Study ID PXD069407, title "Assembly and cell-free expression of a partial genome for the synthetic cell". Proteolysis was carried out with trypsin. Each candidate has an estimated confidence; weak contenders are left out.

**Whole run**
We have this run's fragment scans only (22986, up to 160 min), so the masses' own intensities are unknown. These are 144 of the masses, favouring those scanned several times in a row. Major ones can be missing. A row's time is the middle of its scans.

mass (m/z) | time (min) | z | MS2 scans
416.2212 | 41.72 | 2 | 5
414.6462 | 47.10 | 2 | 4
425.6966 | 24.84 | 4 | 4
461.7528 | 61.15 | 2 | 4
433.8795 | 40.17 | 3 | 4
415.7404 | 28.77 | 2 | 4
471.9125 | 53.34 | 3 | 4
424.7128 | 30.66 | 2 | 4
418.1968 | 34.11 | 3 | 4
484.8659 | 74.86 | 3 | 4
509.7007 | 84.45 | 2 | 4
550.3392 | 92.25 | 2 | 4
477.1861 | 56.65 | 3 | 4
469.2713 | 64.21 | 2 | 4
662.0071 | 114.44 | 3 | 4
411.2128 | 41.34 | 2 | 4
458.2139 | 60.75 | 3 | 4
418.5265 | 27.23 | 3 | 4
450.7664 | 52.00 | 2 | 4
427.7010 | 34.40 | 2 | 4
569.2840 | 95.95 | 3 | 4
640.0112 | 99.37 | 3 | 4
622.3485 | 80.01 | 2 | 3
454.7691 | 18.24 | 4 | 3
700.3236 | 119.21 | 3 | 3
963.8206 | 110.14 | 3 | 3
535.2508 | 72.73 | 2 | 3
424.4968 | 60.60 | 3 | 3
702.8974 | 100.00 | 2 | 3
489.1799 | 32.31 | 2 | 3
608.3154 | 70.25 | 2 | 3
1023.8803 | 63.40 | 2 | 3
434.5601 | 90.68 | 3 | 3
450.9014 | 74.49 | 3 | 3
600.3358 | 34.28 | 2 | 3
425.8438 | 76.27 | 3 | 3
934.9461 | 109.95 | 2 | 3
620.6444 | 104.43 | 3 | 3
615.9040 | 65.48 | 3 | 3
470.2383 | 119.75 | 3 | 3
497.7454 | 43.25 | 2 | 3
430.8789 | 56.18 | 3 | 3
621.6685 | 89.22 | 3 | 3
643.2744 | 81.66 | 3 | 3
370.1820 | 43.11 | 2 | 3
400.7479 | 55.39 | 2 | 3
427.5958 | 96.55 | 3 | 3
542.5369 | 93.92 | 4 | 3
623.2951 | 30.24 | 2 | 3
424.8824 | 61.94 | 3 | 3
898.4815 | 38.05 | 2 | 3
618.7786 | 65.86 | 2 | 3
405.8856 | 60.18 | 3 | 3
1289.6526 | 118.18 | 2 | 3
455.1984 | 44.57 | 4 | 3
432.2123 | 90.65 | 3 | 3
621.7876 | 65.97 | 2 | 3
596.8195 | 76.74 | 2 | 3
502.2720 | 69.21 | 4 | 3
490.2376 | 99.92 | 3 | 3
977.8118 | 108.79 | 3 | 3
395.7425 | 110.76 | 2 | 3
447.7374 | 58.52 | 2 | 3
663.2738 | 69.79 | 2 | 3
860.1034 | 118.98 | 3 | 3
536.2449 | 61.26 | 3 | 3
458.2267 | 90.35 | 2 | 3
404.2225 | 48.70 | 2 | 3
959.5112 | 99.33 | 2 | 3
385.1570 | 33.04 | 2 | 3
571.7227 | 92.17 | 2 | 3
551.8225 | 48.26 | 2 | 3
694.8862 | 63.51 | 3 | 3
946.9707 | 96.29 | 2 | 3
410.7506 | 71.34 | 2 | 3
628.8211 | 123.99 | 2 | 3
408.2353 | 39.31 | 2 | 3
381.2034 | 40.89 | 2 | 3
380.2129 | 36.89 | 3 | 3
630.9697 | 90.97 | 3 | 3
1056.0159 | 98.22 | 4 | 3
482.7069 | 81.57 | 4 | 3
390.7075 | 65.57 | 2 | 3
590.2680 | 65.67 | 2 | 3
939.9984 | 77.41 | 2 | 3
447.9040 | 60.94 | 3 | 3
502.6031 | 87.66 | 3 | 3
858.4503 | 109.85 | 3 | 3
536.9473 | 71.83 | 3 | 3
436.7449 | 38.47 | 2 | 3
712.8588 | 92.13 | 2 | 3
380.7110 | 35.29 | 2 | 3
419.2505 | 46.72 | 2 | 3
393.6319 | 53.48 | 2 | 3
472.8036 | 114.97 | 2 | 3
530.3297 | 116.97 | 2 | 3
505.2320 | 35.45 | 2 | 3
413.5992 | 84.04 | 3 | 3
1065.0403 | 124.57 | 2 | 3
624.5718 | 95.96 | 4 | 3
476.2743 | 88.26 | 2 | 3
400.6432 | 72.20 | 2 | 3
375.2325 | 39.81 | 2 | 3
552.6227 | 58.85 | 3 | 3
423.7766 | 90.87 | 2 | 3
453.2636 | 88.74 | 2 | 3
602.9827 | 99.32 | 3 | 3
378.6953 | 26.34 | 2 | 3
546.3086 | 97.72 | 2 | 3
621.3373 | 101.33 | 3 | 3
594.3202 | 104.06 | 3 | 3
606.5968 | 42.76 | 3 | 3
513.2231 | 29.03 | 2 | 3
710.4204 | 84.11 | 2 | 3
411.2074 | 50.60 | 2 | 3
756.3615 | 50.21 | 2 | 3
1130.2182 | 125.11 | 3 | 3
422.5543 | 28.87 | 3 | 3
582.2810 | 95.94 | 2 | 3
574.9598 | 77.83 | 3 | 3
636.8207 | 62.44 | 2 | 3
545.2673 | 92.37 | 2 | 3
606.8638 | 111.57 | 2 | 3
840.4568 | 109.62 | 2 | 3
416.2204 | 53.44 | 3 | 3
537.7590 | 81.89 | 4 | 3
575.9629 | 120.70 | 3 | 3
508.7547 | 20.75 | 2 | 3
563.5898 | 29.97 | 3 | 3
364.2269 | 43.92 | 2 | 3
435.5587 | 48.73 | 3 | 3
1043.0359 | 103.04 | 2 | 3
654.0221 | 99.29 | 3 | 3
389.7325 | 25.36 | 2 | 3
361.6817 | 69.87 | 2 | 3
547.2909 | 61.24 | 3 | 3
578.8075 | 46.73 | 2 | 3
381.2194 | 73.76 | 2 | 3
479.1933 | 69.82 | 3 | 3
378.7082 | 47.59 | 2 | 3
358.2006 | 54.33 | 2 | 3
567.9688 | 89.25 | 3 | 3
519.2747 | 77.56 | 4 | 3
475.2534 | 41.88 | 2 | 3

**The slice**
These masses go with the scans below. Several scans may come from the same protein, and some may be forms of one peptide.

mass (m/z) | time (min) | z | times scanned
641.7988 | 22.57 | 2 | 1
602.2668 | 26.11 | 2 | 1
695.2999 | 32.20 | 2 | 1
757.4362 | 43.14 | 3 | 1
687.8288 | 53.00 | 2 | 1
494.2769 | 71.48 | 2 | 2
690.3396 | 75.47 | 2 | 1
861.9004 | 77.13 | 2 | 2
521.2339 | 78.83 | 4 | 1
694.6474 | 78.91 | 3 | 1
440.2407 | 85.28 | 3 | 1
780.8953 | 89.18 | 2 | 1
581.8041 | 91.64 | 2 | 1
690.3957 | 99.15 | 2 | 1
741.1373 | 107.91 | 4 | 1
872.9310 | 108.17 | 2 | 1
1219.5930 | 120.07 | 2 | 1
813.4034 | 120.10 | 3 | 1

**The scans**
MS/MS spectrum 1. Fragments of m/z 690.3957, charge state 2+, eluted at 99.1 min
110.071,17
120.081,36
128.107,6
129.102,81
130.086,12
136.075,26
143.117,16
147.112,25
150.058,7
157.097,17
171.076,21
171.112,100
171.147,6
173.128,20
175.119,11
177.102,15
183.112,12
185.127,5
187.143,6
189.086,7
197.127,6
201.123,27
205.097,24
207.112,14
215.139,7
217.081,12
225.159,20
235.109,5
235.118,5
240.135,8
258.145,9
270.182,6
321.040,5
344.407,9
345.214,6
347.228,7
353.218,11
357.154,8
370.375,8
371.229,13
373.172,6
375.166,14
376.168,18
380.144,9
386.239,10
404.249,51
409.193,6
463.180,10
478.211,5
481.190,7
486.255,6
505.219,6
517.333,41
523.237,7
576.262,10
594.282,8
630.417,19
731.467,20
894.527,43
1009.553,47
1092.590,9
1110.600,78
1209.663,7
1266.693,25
Assigned peaks:
147.112 → y1
347.228 → y3
404.249 → y4
517.333 → y5
630.417 → y6
731.467 → y7
894.527 → y8
1009.553 → y9
1110.600 → y10
1209.663 → y11
1266.693 → y12
171.112 → b2
270.182 → b3
371.229 → b4
486.255 → b5
129.102 → y1-H2O
130.086 → y1-NH3
386.239 → y4-H2O
1092.590 → y10-H2O
353.218 → b4-H2O
143.117 → a2
157.097 → int GV
173.128 → int VT-CO
183.112 → int VT-H2O
187.143 → int TI-CO
189.086 → int TD-CO
197.127 → int TI-H2O
201.123 → int VT
215.139 → int TI
217.081 → int TD
240.135 → int GVT-H2O
258.145 → int GVT
373.172 → int GVTD
380.144 → int TDY
481.190 → int TDYT
136.075 → imm Y
Candidate: IGVTDYTILGTVK
Confidence in the match: confident
Protein: Isoleucine--tRNA ligase (ileS, P00956, Escherichia coli)

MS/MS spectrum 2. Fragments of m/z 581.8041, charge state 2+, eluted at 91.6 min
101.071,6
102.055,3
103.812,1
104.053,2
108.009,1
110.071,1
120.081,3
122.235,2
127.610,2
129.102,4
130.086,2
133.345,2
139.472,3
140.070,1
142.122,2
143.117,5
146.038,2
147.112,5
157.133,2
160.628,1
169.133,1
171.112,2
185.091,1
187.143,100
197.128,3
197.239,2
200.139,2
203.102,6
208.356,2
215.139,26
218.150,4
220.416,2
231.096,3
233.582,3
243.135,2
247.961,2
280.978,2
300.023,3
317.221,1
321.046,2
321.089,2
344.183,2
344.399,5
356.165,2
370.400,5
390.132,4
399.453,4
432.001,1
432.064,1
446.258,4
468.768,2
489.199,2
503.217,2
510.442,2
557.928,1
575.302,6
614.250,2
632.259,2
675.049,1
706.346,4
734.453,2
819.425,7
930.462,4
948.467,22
Assigned peaks:
147.112 → y1
218.150 → y2
317.221 → y3
446.258 → y4
575.302 → y5
706.346 → y6
819.425 → y7
948.467 → y8
215.139 → b2
344.183 → b3
129.102 → y1-H2O
130.086 → y1-NH3
200.139 → y2-H2O
930.462 → y8-H2O
197.128 → b2-H2O
187.143 → a2
143.117 → int VA-CO
171.112 → int VA
243.135 → int LE
390.132 → int MEE
489.199 → int MEEV
503.217 → int ELME
102.055 → imm E
104.053 → imm M
Candidate: TLELMEEVAK
Confidence in the match: confident
Protein: Isoleucine--tRNA ligase (ileS, P00956, Escherichia coli)

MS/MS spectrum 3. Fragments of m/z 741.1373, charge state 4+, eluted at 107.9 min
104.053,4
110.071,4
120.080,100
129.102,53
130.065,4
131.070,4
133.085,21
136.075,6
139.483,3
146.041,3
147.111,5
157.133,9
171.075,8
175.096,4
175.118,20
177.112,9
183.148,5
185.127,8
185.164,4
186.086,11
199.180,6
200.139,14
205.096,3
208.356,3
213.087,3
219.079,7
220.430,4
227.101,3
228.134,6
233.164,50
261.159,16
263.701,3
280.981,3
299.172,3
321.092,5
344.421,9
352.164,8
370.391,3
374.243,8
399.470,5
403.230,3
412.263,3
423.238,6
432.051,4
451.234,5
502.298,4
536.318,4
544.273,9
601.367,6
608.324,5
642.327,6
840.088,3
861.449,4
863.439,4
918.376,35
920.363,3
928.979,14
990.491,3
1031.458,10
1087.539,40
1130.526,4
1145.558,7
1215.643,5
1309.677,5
Assigned peaks:
175.118 → y1
403.230 → y3
502.298 → y4
601.367 → y5
861.449 → y7
990.491 → y8
1087.539 → y9
544.273 → y9^2+
1215.643 → y10
608.324 → y10^2+
928.979 → y16^2+
1145.558 → y20^2+
863.439 → y23^3+
261.159 → b2
374.243 → b3
233.164 → a2
157.133 → int LA-CO
185.127 → int LA
186.086 → int AN
200.139 → int AK
205.096 → int GF
213.087 → int DP
227.101 → int PE
228.134 → int NL
299.172 → int LAN
642.327 → int PAKDMV
104.053 → imm M
120.080 → imm F
Candidate: FLLANLNGFDPAKDMVKPEEMVVLDR
Confidence in the match: fairly confident
Protein: Isoleucine--tRNA ligase (ileS, P00956, Escherichia coli)

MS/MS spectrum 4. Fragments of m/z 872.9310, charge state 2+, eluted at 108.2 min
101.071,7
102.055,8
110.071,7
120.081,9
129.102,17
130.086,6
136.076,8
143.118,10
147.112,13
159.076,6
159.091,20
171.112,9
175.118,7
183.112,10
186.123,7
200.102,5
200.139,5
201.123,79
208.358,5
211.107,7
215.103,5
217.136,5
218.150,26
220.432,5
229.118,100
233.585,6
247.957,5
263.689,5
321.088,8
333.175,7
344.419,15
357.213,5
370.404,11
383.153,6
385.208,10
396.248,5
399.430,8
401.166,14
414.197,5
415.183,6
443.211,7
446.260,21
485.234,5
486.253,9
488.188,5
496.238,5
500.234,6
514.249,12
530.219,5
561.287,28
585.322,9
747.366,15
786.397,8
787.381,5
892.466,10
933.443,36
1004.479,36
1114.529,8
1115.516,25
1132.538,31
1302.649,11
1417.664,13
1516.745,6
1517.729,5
Assigned peaks:
147.112 → y1
218.150 → y2
333.175 → y3
446.260 → y4
561.287 → y5
747.366 → y6
933.443 → y7
1004.479 → y8
1132.538 → y9
1302.649 → y11
1417.664 → y12
1516.745 → y13
229.118 → b2
443.211 → b4
500.234 → b5
129.102 → y1-H2O
130.086 → y1-NH3
200.139 → y2-H2O
1114.529 → y9-H2O
1115.516 → y9-NH3
211.107 → b2-H2O
201.123 → a2
143.118 → int GI-CO
171.112 → int GI
200.102 → int QA
215.103 → int VD
385.208 → int VDGI
401.166 → int EVDG
414.197 → int DGIQ
415.183 → int DLDA
488.188 → int WWD
101.071 → imm Q
102.055 → imm E
159.091 → imm W
Candidate: VEVDGIQAWWDLDAK
Confidence in the match: confident
Protein: Isoleucine--tRNA ligase (ileS, P00956, Escherichia coli)

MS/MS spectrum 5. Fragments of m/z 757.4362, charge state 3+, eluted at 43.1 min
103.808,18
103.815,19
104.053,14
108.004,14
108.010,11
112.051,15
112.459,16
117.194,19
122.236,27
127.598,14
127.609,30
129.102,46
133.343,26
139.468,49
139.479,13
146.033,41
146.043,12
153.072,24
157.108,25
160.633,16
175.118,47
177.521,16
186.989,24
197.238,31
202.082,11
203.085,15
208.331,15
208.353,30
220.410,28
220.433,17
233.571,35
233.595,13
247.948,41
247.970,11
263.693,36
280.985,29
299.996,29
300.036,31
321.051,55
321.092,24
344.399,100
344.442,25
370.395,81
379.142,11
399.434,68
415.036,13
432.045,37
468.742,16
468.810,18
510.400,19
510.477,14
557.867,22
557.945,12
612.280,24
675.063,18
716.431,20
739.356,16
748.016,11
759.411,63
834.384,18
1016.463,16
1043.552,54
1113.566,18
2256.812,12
Assigned peaks: none
Candidate: unassigned

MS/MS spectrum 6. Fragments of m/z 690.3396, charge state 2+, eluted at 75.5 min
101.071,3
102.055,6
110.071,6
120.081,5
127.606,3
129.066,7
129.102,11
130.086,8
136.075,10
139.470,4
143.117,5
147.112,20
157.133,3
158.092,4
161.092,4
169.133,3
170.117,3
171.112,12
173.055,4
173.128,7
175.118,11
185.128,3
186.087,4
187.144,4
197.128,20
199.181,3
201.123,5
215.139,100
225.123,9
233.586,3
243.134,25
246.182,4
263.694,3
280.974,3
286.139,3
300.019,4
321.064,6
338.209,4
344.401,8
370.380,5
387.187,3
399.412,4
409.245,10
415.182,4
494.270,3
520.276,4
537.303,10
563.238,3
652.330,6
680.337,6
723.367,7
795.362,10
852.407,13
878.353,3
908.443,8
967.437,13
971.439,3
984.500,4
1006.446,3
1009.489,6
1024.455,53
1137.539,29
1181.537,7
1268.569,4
Assigned peaks:
147.112 → y1
246.182 → y2
409.245 → y3
537.303 → y4
652.330 → y5
723.367 → y6
852.407 → y7
967.437 → y8
1024.455 → y9
1137.539 → y10
243.134 → b2
971.439 → b9
129.102 → y1-H2O
130.086 → y1-NH3
520.276 → y4-NH3
1006.446 → y9-H2O
225.123 → b2-H2O
338.209 → b3-H2O
102.055 → a1
215.139 → a2
143.117 → int LG-CO
171.112 → int LG
173.055 → int GD
286.139 → int LGD
415.182 → int LGDE
101.071 → imm Q
136.075 → imm Y
Candidate: EILGDEADQYVK
Confidence in the match: confident
Protein: Isoleucine--tRNA ligase (ileS, P00956, Escherichia coli)
Further peaks fit a co-eluting peptide: LSGDTLDGETAFR/2 at m/z 691.33, with y1 175.118, b2 201.123, y4 494.270, y6 680.337, y7 795.362, y8 908.443, y9 1009.489, y11 1181.537, y12 1268.569

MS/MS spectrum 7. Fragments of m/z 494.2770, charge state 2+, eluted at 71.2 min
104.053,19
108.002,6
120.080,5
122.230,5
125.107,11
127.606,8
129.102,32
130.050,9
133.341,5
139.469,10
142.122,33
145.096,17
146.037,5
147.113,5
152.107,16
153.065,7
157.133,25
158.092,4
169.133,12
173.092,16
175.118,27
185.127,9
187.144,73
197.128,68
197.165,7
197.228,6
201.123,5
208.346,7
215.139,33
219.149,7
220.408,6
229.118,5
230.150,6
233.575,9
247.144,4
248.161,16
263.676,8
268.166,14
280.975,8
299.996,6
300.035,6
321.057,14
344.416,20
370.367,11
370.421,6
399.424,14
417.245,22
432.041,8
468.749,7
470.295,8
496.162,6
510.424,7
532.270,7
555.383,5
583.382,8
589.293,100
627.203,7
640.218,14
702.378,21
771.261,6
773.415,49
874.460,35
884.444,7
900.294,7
Assigned peaks:
175.118 → y1
417.245 → y3
532.270 → y4
589.293 → y5
702.378 → y6
773.415 → y7
874.460 → y8
215.139 → b2
158.092 → y1-NH3
197.128 → b2-H2O
268.166 → b3-H2O
187.144 → a2
145.096 → int TA-CO
157.133 → int AL-CO
173.092 → int TA
185.127 → int AL
Candidate: LTALGDELR
Confidence in the match: confident
Protein: Isoleucine--tRNA ligase (ileS, P00956, Escherichia coli)

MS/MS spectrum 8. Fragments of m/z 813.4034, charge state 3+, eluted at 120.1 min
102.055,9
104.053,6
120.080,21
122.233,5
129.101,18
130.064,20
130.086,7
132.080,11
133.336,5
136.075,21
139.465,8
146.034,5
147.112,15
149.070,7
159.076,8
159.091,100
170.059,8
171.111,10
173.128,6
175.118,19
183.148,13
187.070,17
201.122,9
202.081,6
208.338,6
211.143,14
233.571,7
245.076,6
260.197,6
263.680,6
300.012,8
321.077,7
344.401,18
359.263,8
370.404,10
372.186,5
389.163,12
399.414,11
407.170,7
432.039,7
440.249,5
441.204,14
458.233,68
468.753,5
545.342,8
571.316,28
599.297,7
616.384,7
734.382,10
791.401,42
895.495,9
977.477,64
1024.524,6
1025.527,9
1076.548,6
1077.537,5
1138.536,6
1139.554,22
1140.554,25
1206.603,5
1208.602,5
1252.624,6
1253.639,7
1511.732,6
Assigned peaks:
175.118 → y1
458.233 → y4
571.316 → y5
734.382 → y6
791.401 → y7
977.477 → y8
1076.548 → y9
389.163 → b3
599.297 → b5
441.204 → y4-NH3
159.076 → int AD-CO
173.128 → int LS-CO
183.148 → int PI-CO
187.070 → int AD
201.122 → int LS
211.143 → int PI
245.076 → int DE
407.170 → int WGY
102.055 → imm E
104.053 → imm M
120.080 → imm F
136.075 → imm Y
159.091 → imm W
Candidate: WMAPILSFTADEVWGYLPGER
Confidence in the match: fairly confident
Protein: Isoleucine--tRNA ligase (ileS, P00956, Escherichia coli)

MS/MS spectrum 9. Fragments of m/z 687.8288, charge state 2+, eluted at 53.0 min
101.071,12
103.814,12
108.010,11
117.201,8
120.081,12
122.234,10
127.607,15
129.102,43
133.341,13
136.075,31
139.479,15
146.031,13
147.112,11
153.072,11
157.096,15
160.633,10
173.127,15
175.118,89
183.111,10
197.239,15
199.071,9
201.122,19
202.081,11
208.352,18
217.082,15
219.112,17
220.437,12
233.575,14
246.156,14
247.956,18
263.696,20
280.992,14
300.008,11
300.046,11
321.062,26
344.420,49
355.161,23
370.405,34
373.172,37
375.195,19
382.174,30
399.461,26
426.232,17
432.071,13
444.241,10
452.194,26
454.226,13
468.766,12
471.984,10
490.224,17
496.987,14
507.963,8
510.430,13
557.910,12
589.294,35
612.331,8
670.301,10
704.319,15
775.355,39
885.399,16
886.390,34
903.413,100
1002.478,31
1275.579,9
Assigned peaks:
175.118 → y1
246.156 → y2
375.195 → y3
490.224 → y4
589.294 → y5
704.319 → y6
775.355 → y7
903.413 → y8
1002.478 → y9
1275.579 → y12
157.096 → b2
373.172 → b4
885.399 → y8-H2O
886.390 → y8-NH3
355.161 → b4-H2O
454.226 → b5-H2O
129.102 → a2
173.127 → int TV-CO
183.111 → int TV-H2O
199.071 → int DT-H2O
201.122 → int TV
217.082 → int DT
101.071 → imm Q
Candidate: VGDTVQADVDEAR
Confidence in the match: leaning

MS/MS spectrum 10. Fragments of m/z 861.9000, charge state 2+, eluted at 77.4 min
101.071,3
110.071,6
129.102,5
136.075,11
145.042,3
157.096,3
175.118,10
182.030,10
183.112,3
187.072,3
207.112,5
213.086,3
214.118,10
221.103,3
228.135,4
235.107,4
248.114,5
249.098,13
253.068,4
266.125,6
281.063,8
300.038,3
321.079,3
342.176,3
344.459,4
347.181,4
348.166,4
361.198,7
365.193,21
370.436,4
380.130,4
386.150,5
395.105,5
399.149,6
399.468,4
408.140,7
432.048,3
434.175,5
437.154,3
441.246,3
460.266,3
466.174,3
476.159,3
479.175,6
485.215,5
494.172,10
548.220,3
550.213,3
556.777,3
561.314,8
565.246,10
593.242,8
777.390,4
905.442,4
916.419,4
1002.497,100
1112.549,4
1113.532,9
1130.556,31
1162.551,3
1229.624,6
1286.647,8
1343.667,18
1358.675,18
Assigned peaks: none
Candidate: no peptide assigned
A peptide near this m/z would explain some peaks: QHVPVFVTDEMVGHK/2 at m/z 861.94, with b2 266.125, b3 365.193, b5 561.314, y8 916.419, y10 1162.551, y12 1358.675

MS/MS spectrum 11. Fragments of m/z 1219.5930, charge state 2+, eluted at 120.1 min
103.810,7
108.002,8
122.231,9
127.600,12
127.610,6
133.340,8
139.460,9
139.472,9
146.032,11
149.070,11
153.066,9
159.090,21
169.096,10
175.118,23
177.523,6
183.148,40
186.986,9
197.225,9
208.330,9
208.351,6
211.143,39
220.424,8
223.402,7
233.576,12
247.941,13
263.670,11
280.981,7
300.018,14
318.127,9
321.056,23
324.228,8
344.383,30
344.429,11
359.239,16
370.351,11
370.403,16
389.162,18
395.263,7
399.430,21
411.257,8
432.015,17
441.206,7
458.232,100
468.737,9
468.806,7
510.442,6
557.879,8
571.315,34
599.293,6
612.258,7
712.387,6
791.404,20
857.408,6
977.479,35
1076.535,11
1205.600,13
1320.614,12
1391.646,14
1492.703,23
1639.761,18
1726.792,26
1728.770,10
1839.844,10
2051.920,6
The same neutral mass as scan 8, in a different charge state and at about the same time. The peaks in common include that scan's b3, b5, y1, y4, y5, y7, y8 and y9.
Assigned peaks:
175.118 → y1
458.232 → y4
571.315 → y5
791.404 → y7
977.479 → y8
1076.535 → y9
1205.600 → y10
1320.614 → y11
1391.646 → y12
1492.703 → y13
1639.761 → y14
1726.792 → y15
318.127 → b2
389.162 → b3
599.293 → b5
712.387 → b6
441.206 → y4-NH3
169.096 → int AP
183.148 → int PI-CO
211.143 → int PI
324.228 → int PIL
395.263 → int APIL
411.257 → int PILS
159.090 → imm W
Candidate: WMAPILSFTADEVWGYLPGER
Confidence in the match: confident
Protein: Isoleucine--tRNA ligase (ileS, P00956, Escherichia coli)

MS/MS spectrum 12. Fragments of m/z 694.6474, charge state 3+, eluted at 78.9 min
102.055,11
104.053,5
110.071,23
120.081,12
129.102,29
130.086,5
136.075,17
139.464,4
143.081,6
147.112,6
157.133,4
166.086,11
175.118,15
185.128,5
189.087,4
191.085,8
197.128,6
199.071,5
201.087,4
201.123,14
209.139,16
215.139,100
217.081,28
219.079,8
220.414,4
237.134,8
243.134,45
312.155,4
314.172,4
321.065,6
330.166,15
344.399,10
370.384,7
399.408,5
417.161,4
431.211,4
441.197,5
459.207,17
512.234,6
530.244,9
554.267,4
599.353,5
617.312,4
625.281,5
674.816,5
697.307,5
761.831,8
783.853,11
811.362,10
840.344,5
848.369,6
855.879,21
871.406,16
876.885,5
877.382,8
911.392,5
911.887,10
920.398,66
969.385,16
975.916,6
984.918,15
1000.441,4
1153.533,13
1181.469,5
Assigned peaks:
175.118 → y1
969.385 → y5
1181.469 → y7
761.831 → y10^2+
811.362 → y11^2+
876.885 → y12^2+
920.398 → y13^2+
984.918 → y14^2+
243.134 → b2
330.166 → b3
911.392 → y13-H2O^2+
911.887 → y13-NH3^2+
975.916 → y14-H2O^2+
312.155 → b3-H2O
215.139 → a2
189.087 → int ES-CO
191.085 → int SM-CO
199.071 → int ES-H2O
201.123 → int IS
217.081 → int ES
219.079 → int SM
102.055 → imm E
104.053 → imm M
877.382 → y12^2+ isotope
Candidate: IESMVANRPDWC[+305.0682]ISR
Confidence in the match: fairly confident
Protein: Isoleucine--tRNA ligase (ileS, P00956, Escherichia coli)

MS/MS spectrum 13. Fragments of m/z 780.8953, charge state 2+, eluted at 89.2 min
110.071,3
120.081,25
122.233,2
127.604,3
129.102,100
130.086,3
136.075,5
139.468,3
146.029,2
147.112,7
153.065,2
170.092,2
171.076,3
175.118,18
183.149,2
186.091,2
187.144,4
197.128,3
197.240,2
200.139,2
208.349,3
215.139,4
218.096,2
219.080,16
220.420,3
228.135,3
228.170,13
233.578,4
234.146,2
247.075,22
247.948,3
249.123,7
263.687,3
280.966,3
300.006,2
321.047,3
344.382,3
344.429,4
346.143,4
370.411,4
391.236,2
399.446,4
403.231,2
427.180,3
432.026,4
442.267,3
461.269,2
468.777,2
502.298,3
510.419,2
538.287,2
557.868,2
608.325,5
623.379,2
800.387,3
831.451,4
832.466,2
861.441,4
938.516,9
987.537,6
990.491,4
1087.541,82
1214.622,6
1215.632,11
Compared with scan 3, the neutral mass is about 1400.74 Da lighter. Shared peaks include scan 3's y1, y3, y4, y7, y8, y9, y10 and y10^2+.
Assigned peaks:
175.118 → y1
403.231 → y3
502.298 → y4
861.441 → y7
990.491 → y8
1087.541 → y9
1215.632 → y10
608.325 → y10^2+
247.075 → b2
346.143 → b3
219.080 → a2
Candidate: DMVKPEEMVVLDR
Confidence in the match: confident
Protein: Isoleucine--tRNA ligase (ileS, P00956, Escherichia coli)

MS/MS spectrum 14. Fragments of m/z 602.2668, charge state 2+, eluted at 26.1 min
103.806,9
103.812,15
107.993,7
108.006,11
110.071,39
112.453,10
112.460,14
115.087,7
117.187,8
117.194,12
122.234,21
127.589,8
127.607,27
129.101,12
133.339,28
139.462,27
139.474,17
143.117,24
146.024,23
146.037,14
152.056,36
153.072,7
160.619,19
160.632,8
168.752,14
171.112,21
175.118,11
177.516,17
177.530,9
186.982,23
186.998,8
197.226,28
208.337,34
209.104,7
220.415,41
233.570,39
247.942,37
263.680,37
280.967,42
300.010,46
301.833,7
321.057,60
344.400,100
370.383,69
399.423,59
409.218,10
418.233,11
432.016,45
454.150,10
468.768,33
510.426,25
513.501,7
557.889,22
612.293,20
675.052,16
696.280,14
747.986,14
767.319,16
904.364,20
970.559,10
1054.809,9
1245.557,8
Assigned peaks:
175.118 → y1
454.150 → y3
696.280 → y5
767.319 → y6
904.364 → y7
171.112 → b2
143.117 → a2
110.071 → imm H
Candidate: VAEHAEIC[+119.0041]GR
Confidence in the match: tentative
Protein: Isoleucine--tRNA ligase (ileS, P00956, Escherichia coli), if the peptide is right

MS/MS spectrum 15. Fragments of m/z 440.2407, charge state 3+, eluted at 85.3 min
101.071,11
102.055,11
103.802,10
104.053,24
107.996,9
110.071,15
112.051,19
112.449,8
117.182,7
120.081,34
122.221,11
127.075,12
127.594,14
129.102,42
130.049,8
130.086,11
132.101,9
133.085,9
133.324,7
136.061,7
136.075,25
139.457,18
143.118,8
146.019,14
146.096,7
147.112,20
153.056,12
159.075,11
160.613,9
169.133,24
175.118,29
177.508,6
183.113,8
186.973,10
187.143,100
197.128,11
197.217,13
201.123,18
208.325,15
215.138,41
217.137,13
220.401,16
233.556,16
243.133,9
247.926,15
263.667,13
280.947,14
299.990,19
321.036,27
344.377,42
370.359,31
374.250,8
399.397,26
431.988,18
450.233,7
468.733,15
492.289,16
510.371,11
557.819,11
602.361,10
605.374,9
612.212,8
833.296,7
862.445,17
Relative to scan 2, this peptide measures about 156.11 Da heavier. Recurring here: that scan's b2. Moved by the same mass: that scan's y2 to 374.250 (y3 here), y4 to 602.361 (y5 here), y6 to 862.445 (y7 here).
Assigned peaks:
175.118 → y1
374.250 → y3
602.361 → y5
862.445 → y7
215.138 → b2
197.128 → b2-H2O
187.143 → a2
102.055 → imm E
104.053 → imm M
Candidate: TLELMEEVAKR
Confidence in the match: confident
Protein: Isoleucine--tRNA ligase (ileS, P00956, Escherichia coli)

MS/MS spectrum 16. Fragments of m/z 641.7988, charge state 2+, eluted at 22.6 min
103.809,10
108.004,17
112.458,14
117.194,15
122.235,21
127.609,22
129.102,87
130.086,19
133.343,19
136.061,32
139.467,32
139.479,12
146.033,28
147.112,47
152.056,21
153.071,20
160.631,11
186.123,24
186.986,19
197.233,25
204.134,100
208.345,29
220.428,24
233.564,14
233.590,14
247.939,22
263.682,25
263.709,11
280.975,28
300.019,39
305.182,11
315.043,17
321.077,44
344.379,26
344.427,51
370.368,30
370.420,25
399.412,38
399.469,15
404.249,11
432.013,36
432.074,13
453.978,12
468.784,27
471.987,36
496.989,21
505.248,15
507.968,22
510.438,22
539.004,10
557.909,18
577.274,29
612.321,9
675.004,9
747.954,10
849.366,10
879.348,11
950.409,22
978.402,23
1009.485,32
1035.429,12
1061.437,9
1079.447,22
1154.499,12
Assigned peaks:
147.112 → y1
204.134 → y2
305.182 → y3
404.249 → y4
879.348 → b5
978.402 → b6
1079.447 → b7
129.102 → y1-H2O
130.086 → y1-NH3
186.123 → y2-H2O
1061.437 → b7-H2O
950.409 → a6
Candidate: SRVC[+305.0682]QVTGK
Confidence in the match: leaning
Protein: Large ribosomal subunit protein bL28 (rpmB, P0A7M4, Escherichia coli), if the peptide is right

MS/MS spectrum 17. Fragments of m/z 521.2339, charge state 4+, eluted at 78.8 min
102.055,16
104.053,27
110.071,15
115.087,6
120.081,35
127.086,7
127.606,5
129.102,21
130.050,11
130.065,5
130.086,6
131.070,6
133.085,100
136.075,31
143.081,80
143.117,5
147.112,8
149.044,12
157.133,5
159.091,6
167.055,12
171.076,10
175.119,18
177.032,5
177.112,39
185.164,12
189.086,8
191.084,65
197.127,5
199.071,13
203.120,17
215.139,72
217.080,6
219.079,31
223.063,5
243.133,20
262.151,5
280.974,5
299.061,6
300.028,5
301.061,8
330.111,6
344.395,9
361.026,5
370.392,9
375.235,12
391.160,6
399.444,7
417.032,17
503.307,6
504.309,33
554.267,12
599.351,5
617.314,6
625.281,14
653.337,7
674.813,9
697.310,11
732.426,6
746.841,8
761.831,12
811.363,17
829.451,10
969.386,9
The same neutral mass as scan 12, in a different charge state and at about the same time. Shared peaks include that scan's b2, y1, y5, y10^2+ and y11^2+.
Assigned peaks:
175.119 → y1
262.151 → y2
375.235 → y3
969.386 → y5
761.831 → y10^2+
811.363 → y11^2+
243.133 → b2
215.139 → a2
102.055 → imm E
104.053 → imm M
159.091 → imm W
Candidate: IESMVANRPDWC[+305.0682]ISR
Confidence in the match: leaning
Protein: Isoleucine--tRNA ligase (ileS, P00956, Escherichia coli), if the peptide is right

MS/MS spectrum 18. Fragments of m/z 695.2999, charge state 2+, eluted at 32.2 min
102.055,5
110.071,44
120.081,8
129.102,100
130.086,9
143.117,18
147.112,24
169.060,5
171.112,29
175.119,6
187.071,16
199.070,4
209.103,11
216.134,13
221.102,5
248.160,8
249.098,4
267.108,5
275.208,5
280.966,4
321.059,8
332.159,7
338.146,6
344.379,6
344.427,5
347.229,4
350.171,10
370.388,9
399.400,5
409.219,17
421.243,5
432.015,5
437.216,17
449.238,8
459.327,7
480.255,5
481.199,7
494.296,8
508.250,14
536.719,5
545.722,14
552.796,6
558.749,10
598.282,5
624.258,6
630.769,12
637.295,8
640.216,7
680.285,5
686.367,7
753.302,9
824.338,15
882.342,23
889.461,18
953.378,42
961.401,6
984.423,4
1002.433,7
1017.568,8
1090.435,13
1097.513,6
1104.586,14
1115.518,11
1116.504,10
Assigned peaks:
175.119 → y1
640.216 → y3
753.302 → y4
882.342 → y5
953.378 → y6
1090.435 → y7
545.722 → y7^2+
171.112 → b2
437.216 → b4
508.250 → b5
637.295 → b6
536.719 → y7-H2O^2+
143.117 → a2
409.219 → a4
480.255 → a5
338.146 → int AEH
102.055 → imm E
110.071 → imm H
Candidate: VAEHAEIC[+305.0682]GR
Confidence in the match: fairly confident
Protein: Isoleucine--tRNA ligase (ileS, P00956, Escherichia coli)

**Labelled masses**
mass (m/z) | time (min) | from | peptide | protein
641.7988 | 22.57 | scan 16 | SRVC[+305.0682]QVTGK (uncertain) | rpmB, if the peptide is right
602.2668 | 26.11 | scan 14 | VAEHAEIC[+119.0041]GR (only a guess) | ileS, if the peptide is right
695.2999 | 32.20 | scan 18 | VAEHAEIC[+305.0682]GR | ileS
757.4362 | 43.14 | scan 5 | not assigned | -
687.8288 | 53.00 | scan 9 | VGDTVQADVDEAR (uncertain) | -
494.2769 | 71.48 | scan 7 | LTALGDELR | ileS
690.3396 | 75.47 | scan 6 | EILGDEADQYVK | ileS
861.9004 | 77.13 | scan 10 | not assigned | -
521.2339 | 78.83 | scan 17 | IESMVANRPDWC[+305.0682]ISR (uncertain) | ileS, if the peptide is right
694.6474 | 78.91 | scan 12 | IESMVANRPDWC[+305.0682]ISR | ileS
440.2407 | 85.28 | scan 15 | TLELMEEVAKR | ileS
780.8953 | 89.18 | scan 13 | DMVKPEEMVVLDR | ileS
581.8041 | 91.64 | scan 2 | TLELMEEVAK | ileS
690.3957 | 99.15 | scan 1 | IGVTDYTILGTVK | ileS
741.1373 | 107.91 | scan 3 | FLLANLNGFDPAKDMVKPEEMVVLDR | ileS
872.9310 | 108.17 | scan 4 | VEVDGIQAWWDLDAK | ileS
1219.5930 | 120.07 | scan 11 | WMAPILSFTADEVWGYLPGER | ileS
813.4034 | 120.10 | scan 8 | WMAPILSFTADEVWGYLPGER | ileS

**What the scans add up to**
- Scans 1, 2, 3, 4, 6, 7, 8, 11, 12, 13, 15 and 18: 11 peptides of Isoleucine--tRNA ligase (ileS, P00956, Escherichia coli). These scans cover residues 285-297, 452-466, 489-526, 661-686, 762-782, 852-860 and 914-923 of its 938 residues. Scans 14 and 17 may belong here too.